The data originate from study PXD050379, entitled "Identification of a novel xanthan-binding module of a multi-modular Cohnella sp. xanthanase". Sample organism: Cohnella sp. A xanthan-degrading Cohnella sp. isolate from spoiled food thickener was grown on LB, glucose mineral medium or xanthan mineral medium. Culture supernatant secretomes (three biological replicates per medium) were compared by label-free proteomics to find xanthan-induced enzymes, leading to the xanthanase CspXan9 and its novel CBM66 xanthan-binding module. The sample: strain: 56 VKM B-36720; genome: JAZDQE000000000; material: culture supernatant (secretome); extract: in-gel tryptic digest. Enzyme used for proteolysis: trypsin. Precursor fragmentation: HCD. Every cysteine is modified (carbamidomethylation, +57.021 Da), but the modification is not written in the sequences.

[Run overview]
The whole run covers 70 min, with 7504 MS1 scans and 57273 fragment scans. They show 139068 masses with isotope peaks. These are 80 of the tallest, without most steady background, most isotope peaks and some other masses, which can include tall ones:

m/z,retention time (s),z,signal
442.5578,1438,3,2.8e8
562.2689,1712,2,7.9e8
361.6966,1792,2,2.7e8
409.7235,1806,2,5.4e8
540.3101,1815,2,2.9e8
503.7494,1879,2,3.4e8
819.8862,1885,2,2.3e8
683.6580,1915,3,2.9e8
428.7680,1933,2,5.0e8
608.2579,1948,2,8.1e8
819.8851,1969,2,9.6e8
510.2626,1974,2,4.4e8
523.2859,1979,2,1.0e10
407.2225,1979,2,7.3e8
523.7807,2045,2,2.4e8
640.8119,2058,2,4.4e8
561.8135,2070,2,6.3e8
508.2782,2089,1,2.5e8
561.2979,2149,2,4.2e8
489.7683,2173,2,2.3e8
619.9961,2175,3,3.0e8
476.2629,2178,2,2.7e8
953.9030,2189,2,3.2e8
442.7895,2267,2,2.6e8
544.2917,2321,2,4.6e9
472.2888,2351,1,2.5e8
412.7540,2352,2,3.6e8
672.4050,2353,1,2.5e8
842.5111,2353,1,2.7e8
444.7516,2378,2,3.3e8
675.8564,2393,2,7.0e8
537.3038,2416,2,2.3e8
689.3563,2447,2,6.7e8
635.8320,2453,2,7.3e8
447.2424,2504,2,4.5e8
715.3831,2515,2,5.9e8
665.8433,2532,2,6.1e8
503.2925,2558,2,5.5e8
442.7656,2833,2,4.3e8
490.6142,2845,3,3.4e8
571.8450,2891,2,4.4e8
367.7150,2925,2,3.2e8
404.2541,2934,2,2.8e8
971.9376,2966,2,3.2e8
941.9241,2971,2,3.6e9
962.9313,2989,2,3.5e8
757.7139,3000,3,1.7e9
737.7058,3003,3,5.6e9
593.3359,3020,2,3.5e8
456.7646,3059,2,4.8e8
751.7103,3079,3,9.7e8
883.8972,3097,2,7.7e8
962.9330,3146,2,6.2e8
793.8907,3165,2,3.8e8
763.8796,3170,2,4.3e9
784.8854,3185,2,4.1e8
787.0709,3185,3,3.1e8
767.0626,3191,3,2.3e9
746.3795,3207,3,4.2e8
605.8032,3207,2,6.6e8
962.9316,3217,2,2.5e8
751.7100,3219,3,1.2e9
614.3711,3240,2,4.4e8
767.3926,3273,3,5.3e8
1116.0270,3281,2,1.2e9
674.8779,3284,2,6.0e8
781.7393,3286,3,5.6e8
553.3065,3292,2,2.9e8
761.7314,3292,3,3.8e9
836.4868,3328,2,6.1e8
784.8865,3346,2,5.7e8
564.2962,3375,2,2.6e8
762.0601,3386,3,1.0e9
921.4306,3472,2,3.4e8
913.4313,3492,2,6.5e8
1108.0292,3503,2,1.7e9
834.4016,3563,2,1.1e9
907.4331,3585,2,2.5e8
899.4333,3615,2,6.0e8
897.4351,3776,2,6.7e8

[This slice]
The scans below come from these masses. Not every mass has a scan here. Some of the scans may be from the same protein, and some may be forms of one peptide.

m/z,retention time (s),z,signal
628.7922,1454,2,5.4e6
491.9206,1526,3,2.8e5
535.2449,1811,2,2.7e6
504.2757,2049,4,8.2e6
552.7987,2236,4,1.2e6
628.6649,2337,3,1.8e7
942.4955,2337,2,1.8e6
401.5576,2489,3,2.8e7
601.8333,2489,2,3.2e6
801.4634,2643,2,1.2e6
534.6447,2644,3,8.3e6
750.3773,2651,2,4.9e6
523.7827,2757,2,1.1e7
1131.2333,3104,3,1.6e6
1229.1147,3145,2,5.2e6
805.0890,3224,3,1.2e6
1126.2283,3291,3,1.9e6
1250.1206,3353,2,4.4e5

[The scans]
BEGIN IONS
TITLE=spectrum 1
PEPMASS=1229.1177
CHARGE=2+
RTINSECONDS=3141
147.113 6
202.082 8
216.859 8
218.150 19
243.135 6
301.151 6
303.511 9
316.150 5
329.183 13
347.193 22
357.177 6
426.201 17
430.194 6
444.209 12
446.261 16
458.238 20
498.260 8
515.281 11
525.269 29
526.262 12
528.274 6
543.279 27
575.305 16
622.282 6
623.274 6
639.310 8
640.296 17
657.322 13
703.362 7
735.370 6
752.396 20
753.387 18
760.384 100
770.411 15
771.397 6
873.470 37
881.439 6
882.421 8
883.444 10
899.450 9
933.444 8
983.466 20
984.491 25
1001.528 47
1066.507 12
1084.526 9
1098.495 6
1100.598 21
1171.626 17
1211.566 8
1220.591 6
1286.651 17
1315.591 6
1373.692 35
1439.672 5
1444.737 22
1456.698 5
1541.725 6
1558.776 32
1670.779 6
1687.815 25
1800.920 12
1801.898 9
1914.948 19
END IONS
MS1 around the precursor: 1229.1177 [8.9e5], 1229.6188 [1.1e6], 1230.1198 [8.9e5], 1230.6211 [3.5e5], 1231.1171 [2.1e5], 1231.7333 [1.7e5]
Sequences that fit:
1. ELSNVNLENASDAVQIGQEVEAK: 99%
What each peak is: {"760.384": "y7", "1001.528": "y9", "873.470": "y8", "1373.692": "y13", "1558.776": "y15", "525.269": "b5-H2O", "543.279": "b5", "1687.815": "y16", "1444.737": "y14", "347.193": "y3", "1100.598": "y10", "752.396": "b7-H2O", "218.150": "y2", "1914.948": "y18", "753.387": "b7-NH3", "640.296": "b6-NH3", "1171.626": "y11", "426.201": "b4-H2O", "1286.651": "y12", "446.261": "y4", "575.305": "y5", "770.411": "b7", "657.322": "b6", "329.183": "y3-H2O", "444.209": "b4", "515.281": "a5", "1084.526": "b10", "899.450": "b8", "882.421": "b8-NH3", "639.310": "b6-H2O", "202.082": "internal SN", "703.362": "y6", "301.151": "internal SNV", "1670.779": "y16-NH3", "147.113": "y1", "1220.591": "p-NH3++", "243.135": "b2", "881.439": "b8-H2O", "357.177": "internal NLE", "1456.698": "b14", "1439.672": "b14-NH3"}

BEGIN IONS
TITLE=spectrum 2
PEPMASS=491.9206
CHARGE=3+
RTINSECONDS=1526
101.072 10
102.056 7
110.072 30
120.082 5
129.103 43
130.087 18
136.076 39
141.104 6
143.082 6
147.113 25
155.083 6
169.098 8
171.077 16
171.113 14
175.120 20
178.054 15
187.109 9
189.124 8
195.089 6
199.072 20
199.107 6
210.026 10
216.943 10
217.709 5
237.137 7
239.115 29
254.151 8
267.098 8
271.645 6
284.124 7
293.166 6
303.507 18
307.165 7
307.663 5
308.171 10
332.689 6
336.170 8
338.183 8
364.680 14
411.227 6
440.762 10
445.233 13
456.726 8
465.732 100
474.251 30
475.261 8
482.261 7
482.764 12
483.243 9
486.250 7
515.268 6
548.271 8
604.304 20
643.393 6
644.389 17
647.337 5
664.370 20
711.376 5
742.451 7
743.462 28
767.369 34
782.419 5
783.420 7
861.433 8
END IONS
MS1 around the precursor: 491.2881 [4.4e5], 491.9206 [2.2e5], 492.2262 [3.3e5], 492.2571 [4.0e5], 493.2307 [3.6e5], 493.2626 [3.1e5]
Sequences that fit:
1. HVAHPADVVSEGQK: 99%
What each peak is: {"129.103": "y1-H2O", "110.072": "imm H", "147.113": "y1", "130.087": "y1-NH3", "364.680": "b7++", "445.233": "b4", "101.072": "imm Q", "308.171": "b3", "861.433": "y8", "548.271": "y5", "102.056": "imm E", "486.250": "p-NH3+++", "237.137": "b2", "307.165": "b6++", "271.645": "b5++", "515.268": "y10++", "647.337": "y6"}

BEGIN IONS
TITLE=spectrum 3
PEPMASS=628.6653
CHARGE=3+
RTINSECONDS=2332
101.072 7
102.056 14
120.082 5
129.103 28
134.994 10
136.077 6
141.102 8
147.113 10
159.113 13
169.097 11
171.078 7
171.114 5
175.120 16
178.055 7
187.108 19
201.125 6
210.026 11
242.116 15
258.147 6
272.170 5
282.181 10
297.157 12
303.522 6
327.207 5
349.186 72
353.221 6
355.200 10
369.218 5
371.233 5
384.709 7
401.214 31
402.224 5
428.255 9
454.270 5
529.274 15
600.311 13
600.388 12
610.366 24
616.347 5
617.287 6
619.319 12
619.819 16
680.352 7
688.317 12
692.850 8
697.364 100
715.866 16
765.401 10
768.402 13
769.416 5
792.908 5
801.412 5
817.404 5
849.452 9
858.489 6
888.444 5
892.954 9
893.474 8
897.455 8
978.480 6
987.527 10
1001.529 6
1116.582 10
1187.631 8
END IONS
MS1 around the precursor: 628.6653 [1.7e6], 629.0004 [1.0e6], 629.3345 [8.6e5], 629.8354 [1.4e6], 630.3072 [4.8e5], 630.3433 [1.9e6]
Sequences that fit:
1. VSLSIKETEEAPAQPER: 99%
What each peak is: {"697.364": "y6", "349.186": "y6++", "401.214": "y3", "187.108": "b2", "175.120": "y1", "529.274": "y4", "102.056": "imm E", "768.402": "y7", "600.311": "y5", "159.113": "a2", "297.157": "internal PAQ", "169.097": "b2-H2O", "282.181": "b3-H2O", "987.527": "b9", "1116.582": "b10", "892.954": "y16++", "849.452": "y15++", "692.850": "y12++", "1187.631": "b11", "897.455": "y8", "101.072": "imm Q", "384.709": "y7++", "258.147": "internal KE", "858.489": "b8", "201.125": "internal SL", "792.908": "y14++", "369.218": "b4-H2O"}

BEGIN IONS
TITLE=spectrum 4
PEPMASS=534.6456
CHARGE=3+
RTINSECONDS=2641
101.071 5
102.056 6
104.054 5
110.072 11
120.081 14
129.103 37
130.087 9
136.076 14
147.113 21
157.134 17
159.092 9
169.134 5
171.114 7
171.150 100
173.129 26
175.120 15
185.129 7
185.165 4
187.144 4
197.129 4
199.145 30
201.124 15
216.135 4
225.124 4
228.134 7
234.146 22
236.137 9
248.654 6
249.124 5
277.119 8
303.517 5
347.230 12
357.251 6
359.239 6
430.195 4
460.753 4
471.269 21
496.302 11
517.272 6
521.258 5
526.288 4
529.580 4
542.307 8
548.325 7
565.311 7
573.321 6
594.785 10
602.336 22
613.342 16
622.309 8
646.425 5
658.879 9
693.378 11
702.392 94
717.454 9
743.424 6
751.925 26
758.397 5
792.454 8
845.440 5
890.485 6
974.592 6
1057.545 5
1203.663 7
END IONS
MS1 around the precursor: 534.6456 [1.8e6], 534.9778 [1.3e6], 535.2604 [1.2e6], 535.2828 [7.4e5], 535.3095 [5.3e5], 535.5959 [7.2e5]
Sequences that fit:
1. VVSINDEKASLVLSK: 99%
What each peak is: {"171.150": "a2", "702.392": "y13++", "129.103": "y1-H2O", "199.145": "b2", "173.129": "internal SI-CO", "751.925": "y14++", "602.336": "y11++", "234.146": "y2", "147.113": "y1", "201.124": "internal SI", "347.230": "y3", "717.454": "y7", "658.879": "y12++", "130.087": "y1-NH3", "228.134": "internal IN", "1203.663": "y11", "102.056": "imm E", "974.592": "y9", "430.195": "internal SIND", "216.135": "y2-H2O"}

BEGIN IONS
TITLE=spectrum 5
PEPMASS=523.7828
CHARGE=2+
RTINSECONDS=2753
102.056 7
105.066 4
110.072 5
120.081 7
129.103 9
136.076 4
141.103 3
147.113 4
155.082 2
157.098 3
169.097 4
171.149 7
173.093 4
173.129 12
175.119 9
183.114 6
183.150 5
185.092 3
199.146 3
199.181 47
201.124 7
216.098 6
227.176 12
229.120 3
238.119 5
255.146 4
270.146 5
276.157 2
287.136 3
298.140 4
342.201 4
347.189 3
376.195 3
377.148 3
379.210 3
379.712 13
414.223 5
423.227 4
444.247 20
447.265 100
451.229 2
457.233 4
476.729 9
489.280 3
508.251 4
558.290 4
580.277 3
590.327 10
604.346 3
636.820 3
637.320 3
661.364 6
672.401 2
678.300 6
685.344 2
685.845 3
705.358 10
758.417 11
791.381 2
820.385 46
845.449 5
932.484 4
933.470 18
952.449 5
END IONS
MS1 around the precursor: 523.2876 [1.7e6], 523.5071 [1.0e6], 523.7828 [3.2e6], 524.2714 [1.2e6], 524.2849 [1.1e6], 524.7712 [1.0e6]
Sequences that fit:
1. ILDFNPAEK: 99%
What each peak is: {"199.181": "a2", "820.385": "y7", "444.247": "y4", "933.470": "y8", "227.176": "b2", "705.358": "y6", "129.103": "y1-H2O", "102.056": "imm E", "120.081": "imm F", "558.290": "y5", "298.140": "internal PAE", "147.113": "y1", "342.201": "b3", "347.189": "y3", "377.148": "internal DFN", "276.157": "y2"}
Apparently also in the isolation window: LSSPATLNSR (2+), giving y1 175.119, b2 201.124, y3 376.195, y4 489.280, y5 590.327, y6 661.364, y7 758.417, y8 845.449, y9 932.484

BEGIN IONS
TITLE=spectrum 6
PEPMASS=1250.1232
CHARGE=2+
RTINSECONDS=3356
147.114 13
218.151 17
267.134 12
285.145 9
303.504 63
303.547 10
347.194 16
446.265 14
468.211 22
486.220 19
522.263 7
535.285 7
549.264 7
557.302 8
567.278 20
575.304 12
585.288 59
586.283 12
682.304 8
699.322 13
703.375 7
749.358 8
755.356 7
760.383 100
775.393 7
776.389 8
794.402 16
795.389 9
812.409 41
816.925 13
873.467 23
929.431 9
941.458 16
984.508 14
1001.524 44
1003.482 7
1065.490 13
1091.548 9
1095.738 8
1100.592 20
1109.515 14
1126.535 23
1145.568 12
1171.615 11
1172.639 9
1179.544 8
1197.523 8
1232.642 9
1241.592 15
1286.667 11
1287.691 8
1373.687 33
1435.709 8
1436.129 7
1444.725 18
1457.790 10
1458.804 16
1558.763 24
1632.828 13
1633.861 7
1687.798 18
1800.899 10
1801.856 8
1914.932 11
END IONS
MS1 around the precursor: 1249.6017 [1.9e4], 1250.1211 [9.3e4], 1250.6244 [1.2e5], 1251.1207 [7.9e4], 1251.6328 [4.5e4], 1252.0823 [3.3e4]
Against scan 1, this peptide measures about 42.01 Da heavier. The peaks in common include scan 1's y10, y11, y12, y13, y14, y15, y16 and y18. Moved by the same mass: scan 1's b2 to 285.145, b4 to 486.220, b5 to 585.288, b6 to 699.322, b7 to 812.409.
Sequences that fit:
1. (+42.01)-ELSNVNLENASDAVQIGQEVEAK: 85%
2. something unlisted: 15%
What each peak is: {"760.383": "y7", "585.288": "b5", "1001.524": "y9", "812.409": "b7", "1373.687": "y13", "1558.763": "y15", "1126.535": "b10", "873.467": "y8", "468.211": "b4-H2O", "567.278": "b5-H2O", "1100.592": "y10", "486.220": "b4", "1687.798": "y16", "1444.725": "y14", "218.151": "y2", "941.458": "b8", "794.402": "b7-H2O", "347.194": "y3", "1241.592": "p-NH3++", "984.508": "y9-NH3", "446.265": "y4", "1109.515": "b10-NH3", "699.322": "b6", "147.114": "y1", "575.304": "y5", "267.134": "b2-H2O", "1171.615": "y11", "1286.667": "y12", "1914.932": "y18", "1800.899": "y17", "795.389": "b7-NH3", "285.145": "b2", "557.302": "y5-H2O", "682.304": "b6-NH3"}

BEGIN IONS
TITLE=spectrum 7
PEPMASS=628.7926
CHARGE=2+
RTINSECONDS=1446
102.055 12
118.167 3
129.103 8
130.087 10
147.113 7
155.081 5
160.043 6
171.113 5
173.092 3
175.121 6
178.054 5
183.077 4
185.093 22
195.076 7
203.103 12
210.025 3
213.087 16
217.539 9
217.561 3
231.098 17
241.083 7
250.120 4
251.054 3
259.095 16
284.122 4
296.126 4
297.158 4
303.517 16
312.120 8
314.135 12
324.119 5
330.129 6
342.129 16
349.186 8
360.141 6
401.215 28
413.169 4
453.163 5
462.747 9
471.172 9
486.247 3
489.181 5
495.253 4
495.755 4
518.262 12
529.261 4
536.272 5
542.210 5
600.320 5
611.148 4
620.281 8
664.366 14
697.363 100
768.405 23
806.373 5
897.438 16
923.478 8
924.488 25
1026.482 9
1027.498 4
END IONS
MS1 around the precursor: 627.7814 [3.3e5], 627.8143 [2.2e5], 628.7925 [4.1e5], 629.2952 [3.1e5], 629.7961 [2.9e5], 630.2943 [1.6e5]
Compared with scan 3, this peptide measures about 627.40 Da lighter. The peaks in common include scan 3's y1, y3, y5, y6, y6++, y7 and y8. Moved by the same mass: that scan's b10 to 489.181 (b4 here).
Sequences that fit:
1. ETEEAPAQPER: 99%
What each peak is: {"697.363": "y6", "401.215": "y3", "768.405": "y7", "231.098": "b2", "259.095": "internal EE", "897.438": "y8", "342.129": "b3-H2O", "213.087": "b2-H2O", "102.055": "a1", "203.103": "a2", "471.172": "b4-H2O", "1026.482": "y9", "349.186": "y6++", "312.120": "internal EEA-H2O", "620.281": "p-NH3++", "241.083": "internal EE-H2O", "175.121": "y1", "360.141": "b3", "330.129": "internal EEA", "542.210": "b5-H2O", "489.181": "b4", "600.320": "y5", "297.158": "internal PAQ"}

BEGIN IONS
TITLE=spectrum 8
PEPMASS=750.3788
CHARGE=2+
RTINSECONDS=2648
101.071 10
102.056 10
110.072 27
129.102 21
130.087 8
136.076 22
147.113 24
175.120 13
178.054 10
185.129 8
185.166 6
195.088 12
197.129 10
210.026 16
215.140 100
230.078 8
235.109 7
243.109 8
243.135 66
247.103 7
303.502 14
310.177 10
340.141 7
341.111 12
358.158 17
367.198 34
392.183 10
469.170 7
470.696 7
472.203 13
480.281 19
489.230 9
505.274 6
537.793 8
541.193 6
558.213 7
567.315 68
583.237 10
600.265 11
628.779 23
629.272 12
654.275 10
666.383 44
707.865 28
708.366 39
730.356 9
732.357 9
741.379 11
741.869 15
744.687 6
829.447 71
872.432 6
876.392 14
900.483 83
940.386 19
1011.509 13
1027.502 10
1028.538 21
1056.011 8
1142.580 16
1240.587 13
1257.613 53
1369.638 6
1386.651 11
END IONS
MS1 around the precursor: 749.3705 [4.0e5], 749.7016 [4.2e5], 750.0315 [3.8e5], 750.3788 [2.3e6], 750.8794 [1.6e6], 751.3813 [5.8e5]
Sequences that fit:
1. IEDNQAYVSLGYK: 99%
What each peak is: {"215.140": "a2", "900.483": "y8", "829.447": "y7", "567.315": "y5", "243.135": "b2", "1257.613": "y11", "666.383": "y6", "367.198": "y3", "147.113": "y1", "136.076": "imm Y", "129.102": "y1-H2O", "1028.538": "y9", "480.281": "y4", "358.158": "b3", "1142.580": "y10", "1011.509": "y9-NH3", "1240.587": "y11-NH3", "472.203": "b4", "1386.651": "y12", "600.265": "b5", "583.237": "b5-NH3", "101.071": "imm Q", "102.056": "imm E", "310.177": "y2", "654.275": "b6-NH3", "243.109": "internal NQ", "130.087": "y1-NH3", "230.078": "internal DN", "235.109": "internal AY", "1369.638": "y12-NH3"}

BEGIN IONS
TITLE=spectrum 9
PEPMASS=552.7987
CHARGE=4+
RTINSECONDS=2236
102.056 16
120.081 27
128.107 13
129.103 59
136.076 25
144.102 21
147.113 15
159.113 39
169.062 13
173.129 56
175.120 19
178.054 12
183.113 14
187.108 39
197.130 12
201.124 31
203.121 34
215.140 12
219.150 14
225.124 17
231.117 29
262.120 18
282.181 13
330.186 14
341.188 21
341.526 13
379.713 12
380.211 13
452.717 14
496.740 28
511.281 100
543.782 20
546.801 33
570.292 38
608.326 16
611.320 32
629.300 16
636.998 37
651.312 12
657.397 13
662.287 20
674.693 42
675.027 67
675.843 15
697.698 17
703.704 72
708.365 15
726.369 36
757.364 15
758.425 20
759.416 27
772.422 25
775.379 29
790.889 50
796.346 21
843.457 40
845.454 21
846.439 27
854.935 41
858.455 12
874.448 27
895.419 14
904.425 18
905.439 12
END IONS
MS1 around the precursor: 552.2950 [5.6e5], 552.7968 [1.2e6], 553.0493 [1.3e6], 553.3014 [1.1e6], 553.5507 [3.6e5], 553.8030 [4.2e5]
Against scan 3, this peptide measures about 324.19 Da heavier. The peaks in common include scan 3's b2 and y1. Moved by the same mass, divided by the ion's charge: scan 3's y6++ to 511.281 (y9++ here), y7++ to 546.801 (y10++ here), y12++ to 854.935 (y15++ here).
Sequences that fit:
1. VSLSIKETEEAPAQPERAPR: 99%
What each peak is: {"511.281": "y9++", "703.704": "y19+++", "675.027": "y18+++ isotope", "173.129": "internal SL-CO", "790.889": "y14++", "674.693": "y18+++", "854.935": "y15++", "187.108": "b2", "159.113": "a2", "570.292": "y15+++", "636.998": "y17+++", "726.369": "y13++", "546.801": "y10++", "611.320": "y11++", "201.124": "internal SL", "341.188": "y9+++", "175.120": "y1", "102.056": "imm E", "675.843": "y12++", "183.113": "internal SL-H2O", "282.181": "b3-H2O"}

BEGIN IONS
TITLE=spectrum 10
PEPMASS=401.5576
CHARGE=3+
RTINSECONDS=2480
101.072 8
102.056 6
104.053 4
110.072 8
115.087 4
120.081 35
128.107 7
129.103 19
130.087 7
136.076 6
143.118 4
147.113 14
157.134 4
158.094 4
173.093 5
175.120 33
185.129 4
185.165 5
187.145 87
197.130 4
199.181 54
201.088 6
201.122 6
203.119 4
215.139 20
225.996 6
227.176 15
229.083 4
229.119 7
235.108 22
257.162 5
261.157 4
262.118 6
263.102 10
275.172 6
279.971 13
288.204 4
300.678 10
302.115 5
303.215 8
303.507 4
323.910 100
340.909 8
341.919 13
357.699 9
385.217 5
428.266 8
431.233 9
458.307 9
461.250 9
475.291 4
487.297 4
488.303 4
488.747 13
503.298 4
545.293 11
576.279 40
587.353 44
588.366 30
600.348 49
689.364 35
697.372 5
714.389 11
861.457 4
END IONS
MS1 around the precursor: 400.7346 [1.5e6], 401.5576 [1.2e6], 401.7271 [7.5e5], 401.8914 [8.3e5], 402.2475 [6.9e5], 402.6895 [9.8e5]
Compared with scan 5, the neutral mass is about 156.10 Da heavier. Shared peaks include scan 5's b2. Shifted by that mass: scan 5's y1 to 303.215 (y2 here), y3 to 503.298 (y4 here), y4 to 600.348 (y5 here), y5 to 714.389 (y6 here), y6 to 861.457 (y7 here).
Sequences that fit:
1. ILDFNPAEKR: 99%
What each peak is: {"199.181": "a2", "600.348": "y5", "120.081": "imm F", "175.120": "y1", "227.176": "b2", "488.747": "y8++", "545.293": "y9++", "714.389": "y6", "300.678": "y5++", "357.699": "y6++", "431.233": "y7++", "303.215": "y2", "102.056": "imm E", "697.372": "y6-NH3", "503.298": "y4", "158.094": "y1-NH3", "861.457": "y7"}

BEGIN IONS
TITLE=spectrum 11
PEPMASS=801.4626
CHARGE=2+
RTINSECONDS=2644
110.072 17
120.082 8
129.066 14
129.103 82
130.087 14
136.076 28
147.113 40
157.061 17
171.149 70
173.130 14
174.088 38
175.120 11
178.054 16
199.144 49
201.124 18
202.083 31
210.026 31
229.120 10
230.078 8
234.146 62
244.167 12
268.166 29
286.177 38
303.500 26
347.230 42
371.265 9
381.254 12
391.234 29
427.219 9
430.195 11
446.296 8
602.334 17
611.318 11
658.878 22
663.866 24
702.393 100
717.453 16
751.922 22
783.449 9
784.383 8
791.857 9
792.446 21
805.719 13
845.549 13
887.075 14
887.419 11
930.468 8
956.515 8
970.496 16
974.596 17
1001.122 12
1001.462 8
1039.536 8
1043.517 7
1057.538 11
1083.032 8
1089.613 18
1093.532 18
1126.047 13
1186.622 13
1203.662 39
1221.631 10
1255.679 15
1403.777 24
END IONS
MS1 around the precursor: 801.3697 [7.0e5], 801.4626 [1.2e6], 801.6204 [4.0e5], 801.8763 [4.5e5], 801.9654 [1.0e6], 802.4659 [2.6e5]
The same neutral mass as scan 4, at another charge and at about the same time. The peaks in common include scan 4's y3, y7, y9, y11, y11++, y12++, y13++ and y14++.
Sequences that fit:
1. VVSINDEKASLVLSK: 99%
What each peak is: {"702.393": "y13++", "129.103": "y1-H2O", "171.149": "a2", "234.146": "y2", "199.144": "b2", "347.230": "y3", "147.113": "y1", "1203.662": "y11", "286.177": "b3", "202.083": "internal ND-CO", "268.166": "b3-H2O", "1403.777": "y13", "658.878": "y12++", "751.922": "y14++", "201.124": "internal SI", "1089.613": "y10", "602.334": "y11++", "974.596": "y9", "717.453": "y7", "1255.679": "b12", "130.087": "y1-NH3", "173.130": "internal SI-CO", "1186.622": "y11-NH3", "845.549": "y8", "381.254": "b4-H2O", "430.195": "internal SIND", "956.515": "b9", "446.296": "y4", "230.078": "internal ND"}

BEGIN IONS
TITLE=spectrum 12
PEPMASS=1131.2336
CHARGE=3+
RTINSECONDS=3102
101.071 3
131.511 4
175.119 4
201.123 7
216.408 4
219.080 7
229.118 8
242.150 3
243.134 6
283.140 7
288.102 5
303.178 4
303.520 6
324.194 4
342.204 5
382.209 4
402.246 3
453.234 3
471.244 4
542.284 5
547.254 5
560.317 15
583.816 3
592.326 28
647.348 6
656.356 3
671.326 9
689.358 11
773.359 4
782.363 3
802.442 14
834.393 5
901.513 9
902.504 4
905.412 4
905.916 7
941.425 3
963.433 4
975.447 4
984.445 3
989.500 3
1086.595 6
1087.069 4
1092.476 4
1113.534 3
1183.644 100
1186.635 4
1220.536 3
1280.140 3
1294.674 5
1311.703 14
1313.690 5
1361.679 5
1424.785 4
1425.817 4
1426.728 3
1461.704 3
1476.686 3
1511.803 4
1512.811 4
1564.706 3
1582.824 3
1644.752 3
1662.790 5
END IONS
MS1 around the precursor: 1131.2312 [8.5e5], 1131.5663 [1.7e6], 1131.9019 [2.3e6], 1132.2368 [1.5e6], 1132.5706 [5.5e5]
Sequences that fit:
1. EVLEAEYEAQKQSVM(+15.99)ESLQPGQVLEGTVQR: 99%
What each peak is: {"1183.644": "y11", "592.326": "y11++", "560.317": "y5", "1311.703": "y12", "802.442": "y7", "689.358": "y6", "671.326": "b6", "901.513": "y8", "229.118": "b2", "201.123": "a2", "283.140": "internal QPG", "647.348": "y12-H2O++", "1086.595": "y10", "243.134": "internal LE", "1294.674": "y12-NH3", "342.204": "b3", "834.393": "b7", "542.284": "b5", "1424.785": "y13", "975.447": "b17-H2O++", "324.194": "b3-H2O", "471.244": "b4", "382.209": "internal PGQV", "175.119": "y1", "303.178": "y2", "963.433": "b8", "402.246": "y3", "453.234": "b4-H2O", "101.071": "imm Q", "242.150": "internal LQ", "583.816": "y11-NH3++", "984.445": "b17++", "656.356": "y12++"}

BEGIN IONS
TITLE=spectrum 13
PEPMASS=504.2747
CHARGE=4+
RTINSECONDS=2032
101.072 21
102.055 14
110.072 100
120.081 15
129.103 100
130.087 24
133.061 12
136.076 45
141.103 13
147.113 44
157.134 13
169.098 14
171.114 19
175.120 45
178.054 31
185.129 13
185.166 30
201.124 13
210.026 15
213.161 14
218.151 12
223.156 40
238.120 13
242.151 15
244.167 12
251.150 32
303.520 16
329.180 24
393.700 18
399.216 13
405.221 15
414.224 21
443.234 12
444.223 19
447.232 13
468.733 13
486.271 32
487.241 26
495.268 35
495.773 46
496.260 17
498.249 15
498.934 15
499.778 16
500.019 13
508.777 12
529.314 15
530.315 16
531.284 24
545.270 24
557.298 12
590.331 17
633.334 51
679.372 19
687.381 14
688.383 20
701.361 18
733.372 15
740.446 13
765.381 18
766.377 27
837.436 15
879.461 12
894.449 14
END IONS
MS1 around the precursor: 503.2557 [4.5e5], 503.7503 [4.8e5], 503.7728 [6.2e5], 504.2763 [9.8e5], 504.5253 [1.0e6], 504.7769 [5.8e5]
Sequences that fit: unknown

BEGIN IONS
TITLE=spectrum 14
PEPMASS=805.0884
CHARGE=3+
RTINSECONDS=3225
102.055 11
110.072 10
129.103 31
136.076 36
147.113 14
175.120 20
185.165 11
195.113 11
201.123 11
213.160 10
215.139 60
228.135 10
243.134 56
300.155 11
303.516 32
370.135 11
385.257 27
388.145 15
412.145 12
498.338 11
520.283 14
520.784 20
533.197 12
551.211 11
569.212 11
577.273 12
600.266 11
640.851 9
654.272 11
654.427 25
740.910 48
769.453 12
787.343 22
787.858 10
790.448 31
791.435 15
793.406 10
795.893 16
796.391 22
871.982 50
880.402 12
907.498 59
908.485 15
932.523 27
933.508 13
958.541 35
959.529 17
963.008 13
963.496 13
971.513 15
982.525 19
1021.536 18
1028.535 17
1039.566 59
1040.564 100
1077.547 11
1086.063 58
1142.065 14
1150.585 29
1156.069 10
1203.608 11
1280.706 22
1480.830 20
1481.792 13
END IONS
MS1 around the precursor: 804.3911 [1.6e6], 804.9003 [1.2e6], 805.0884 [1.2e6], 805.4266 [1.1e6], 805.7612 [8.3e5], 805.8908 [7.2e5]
Relative to scan 8, this peptide measures about 913.50 Da heavier. The peaks in common include scan 8's b2 and b5. Shifted by that mass: that scan's y3 to 1280.706 (y11 here), y5 to 1480.830 (y13 here).
Sequences that fit:
1. IEDNQAYVSLGYKYDGVIPLR: 99%
What each peak is: {"215.139": "a2", "907.498": "y16++", "1086.063": "y19++", "243.134": "b2", "871.982": "y15++", "740.910": "y13++", "136.076": "imm Y", "790.448": "y14++", "1150.585": "y20++", "932.523": "y8", "385.257": "y3", "654.427": "y6", "1280.706": "y11", "175.120": "y1", "1480.830": "y13", "1028.535": "y18++", "971.513": "y17++", "1142.065": "y20-NH3++", "963.008": "y17-NH3++", "880.402": "b15++", "769.453": "y7", "102.055": "imm E", "498.338": "y4", "1077.547": "y19-NH3++", "600.266": "b5", "201.123": "internal SL", "654.272": "b6-NH3", "185.165": "internal VI-CO", "213.160": "internal VI", "640.851": "y11++"}

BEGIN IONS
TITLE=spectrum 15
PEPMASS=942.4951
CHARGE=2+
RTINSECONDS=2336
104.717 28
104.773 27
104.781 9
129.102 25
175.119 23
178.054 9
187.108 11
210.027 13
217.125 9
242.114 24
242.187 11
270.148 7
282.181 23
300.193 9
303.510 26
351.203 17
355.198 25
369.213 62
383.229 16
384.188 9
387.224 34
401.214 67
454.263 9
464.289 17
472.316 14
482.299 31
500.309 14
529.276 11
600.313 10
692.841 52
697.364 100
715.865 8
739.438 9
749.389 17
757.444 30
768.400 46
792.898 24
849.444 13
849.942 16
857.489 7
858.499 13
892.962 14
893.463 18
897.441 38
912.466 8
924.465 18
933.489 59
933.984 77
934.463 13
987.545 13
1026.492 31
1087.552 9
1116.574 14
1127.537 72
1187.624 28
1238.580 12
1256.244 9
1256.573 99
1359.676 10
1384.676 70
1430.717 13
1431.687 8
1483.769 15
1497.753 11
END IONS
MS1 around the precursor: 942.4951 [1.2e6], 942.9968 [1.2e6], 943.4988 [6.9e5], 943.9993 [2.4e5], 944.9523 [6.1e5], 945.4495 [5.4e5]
Same neutral mass as scan 3, at another charge and at about the same time. Shared peaks include that scan's y5, y6, y7, y8, y12++, y14++, y15++ and y16++.
Sequences that fit:
1. VSLSIKETEEAPAQPER: 99%
What each peak is: {"697.364": "y6", "1256.573": "y11", "933.984": "p-NH3++", "1127.537": "y10", "1384.676": "y12", "401.214": "y3", "369.213": "b4-H2O", "933.489": "p-H2O++", "692.841": "y12++", "768.400": "y7", "897.441": "y8", "387.224": "b4", "1026.492": "y9", "482.299": "b5-H2O", "757.444": "b7", "1187.624": "b11", "792.898": "y14++", "282.181": "b3-H2O", "175.119": "y1", "893.463": "y16++ isotope", "749.389": "y13++", "849.942": "y15++ isotope", "1483.769": "b14", "500.309": "b5", "892.962": "y16++", "472.316": "a5", "1116.574": "b10", "849.444": "y15++", "987.545": "b9", "858.499": "b8", "1238.580": "y11-H2O", "529.276": "y4", "187.108": "b2", "1497.753": "y13", "242.187": "internal IK", "600.313": "y5", "384.188": "y3-NH3", "739.438": "b7-H2O", "300.193": "b3"}

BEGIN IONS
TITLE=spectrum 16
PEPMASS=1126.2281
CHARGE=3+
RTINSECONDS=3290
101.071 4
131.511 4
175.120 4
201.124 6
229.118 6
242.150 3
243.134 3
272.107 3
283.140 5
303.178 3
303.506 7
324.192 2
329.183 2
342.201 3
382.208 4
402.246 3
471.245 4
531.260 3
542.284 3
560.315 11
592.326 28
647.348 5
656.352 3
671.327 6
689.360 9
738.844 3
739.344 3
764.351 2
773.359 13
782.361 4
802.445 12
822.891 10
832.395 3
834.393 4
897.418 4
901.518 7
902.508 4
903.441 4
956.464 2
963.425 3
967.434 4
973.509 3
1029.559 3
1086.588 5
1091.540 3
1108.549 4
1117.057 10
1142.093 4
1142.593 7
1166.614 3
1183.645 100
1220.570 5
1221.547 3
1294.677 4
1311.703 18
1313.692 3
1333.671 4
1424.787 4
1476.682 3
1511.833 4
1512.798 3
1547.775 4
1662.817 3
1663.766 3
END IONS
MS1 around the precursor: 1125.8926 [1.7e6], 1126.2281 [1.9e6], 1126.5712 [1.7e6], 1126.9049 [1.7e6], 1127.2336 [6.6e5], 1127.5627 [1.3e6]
Sequences that fit:
1. EVLEAEYEAQKQ(+0.98)SVMESLQPGQVLEGTVQR: 30%
2. EVLEAEYEAQKQSVMESLQPGQVLEGTVQR with an M+1 precursor: 30%
3. EVLEAEYEAQ(+0.98)KQSVMESLQPGQVLEGTVQR: 25%
What each peak is for the leading candidate: {"1183.645": "y11", "592.326": "y11++", "1311.703": "y12", "802.445": "y7", "560.315": "y5", "689.360": "y6", "901.518": "y8", "201.124": "a2", "671.327": "b6", "229.118": "b2", "283.140": "internal QPG", "647.348": "y12-H2O++", "1086.588": "y10", "1511.833": "y14", "1294.677": "y12-NH3", "101.071": "imm Q", "175.120": "y1", "834.393": "b7", "382.208": "internal PGQV", "471.245": "b4", "1424.787": "y13", "963.425": "b8", "542.284": "b5", "303.178": "y2", "243.134": "internal LE", "402.246": "y3", "1166.614": "y11-NH3", "656.352": "y12++", "1029.559": "y9", "242.150": "internal LQ", "342.201": "b3", "329.183": "internal SLQ", "324.192": "b3-H2O"}

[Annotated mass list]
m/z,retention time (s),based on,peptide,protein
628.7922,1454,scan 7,ETEEAPAQPER,rpsA
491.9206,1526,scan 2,HVAHPADVVSEGQK,rpsA
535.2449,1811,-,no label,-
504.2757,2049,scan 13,no label,-
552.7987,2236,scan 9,VSLSIKETEEAPAQPERAPR,rpsA
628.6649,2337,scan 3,VSLSIKETEEAPAQPER,rpsA
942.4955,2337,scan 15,VSLSIKETEEAPAQPER,rpsA
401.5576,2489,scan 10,ILDFNPAEKR,rpsA
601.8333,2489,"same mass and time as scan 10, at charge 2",ILDFNPAEKR,rpsA
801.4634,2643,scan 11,VVSINDEKASLVLSK,rpsA
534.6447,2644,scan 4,VVSINDEKASLVLSK,rpsA
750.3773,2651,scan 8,IEDNQAYVSLGYK,rpsA
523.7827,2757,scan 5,ILDFNPAEK,rpsA
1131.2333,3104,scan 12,EVLEAEYEAQKQSVM(+15.99)ESLQPGQVLEGTVQR,rpsA
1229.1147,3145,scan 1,ELSNVNLENASDAVQIGQEVEAK,rpsA
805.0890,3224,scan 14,IEDNQAYVSLGYKYDGVIPLR,rpsA
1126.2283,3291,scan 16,EVLEAEYEAQKQ(+0.98)SVMESLQPGQVLEGTVQR (modification uncertain),rpsA
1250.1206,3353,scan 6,(+42.01)-ELSNVNLENASDAVQIGQEVEAK,rpsA

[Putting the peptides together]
- Scans 1, 2, 3, 4, 5, 6, 7, 8, 9, 10, 11, 12, 14, 15 and 16: 11 peptides of 30S ribosomal protein S1 (rpsA, A0ABT6THN4, Cohnella hashimotonis). These scans cover residues 49-107, 192-221, 247-260 and 351-380 of its 413 residues.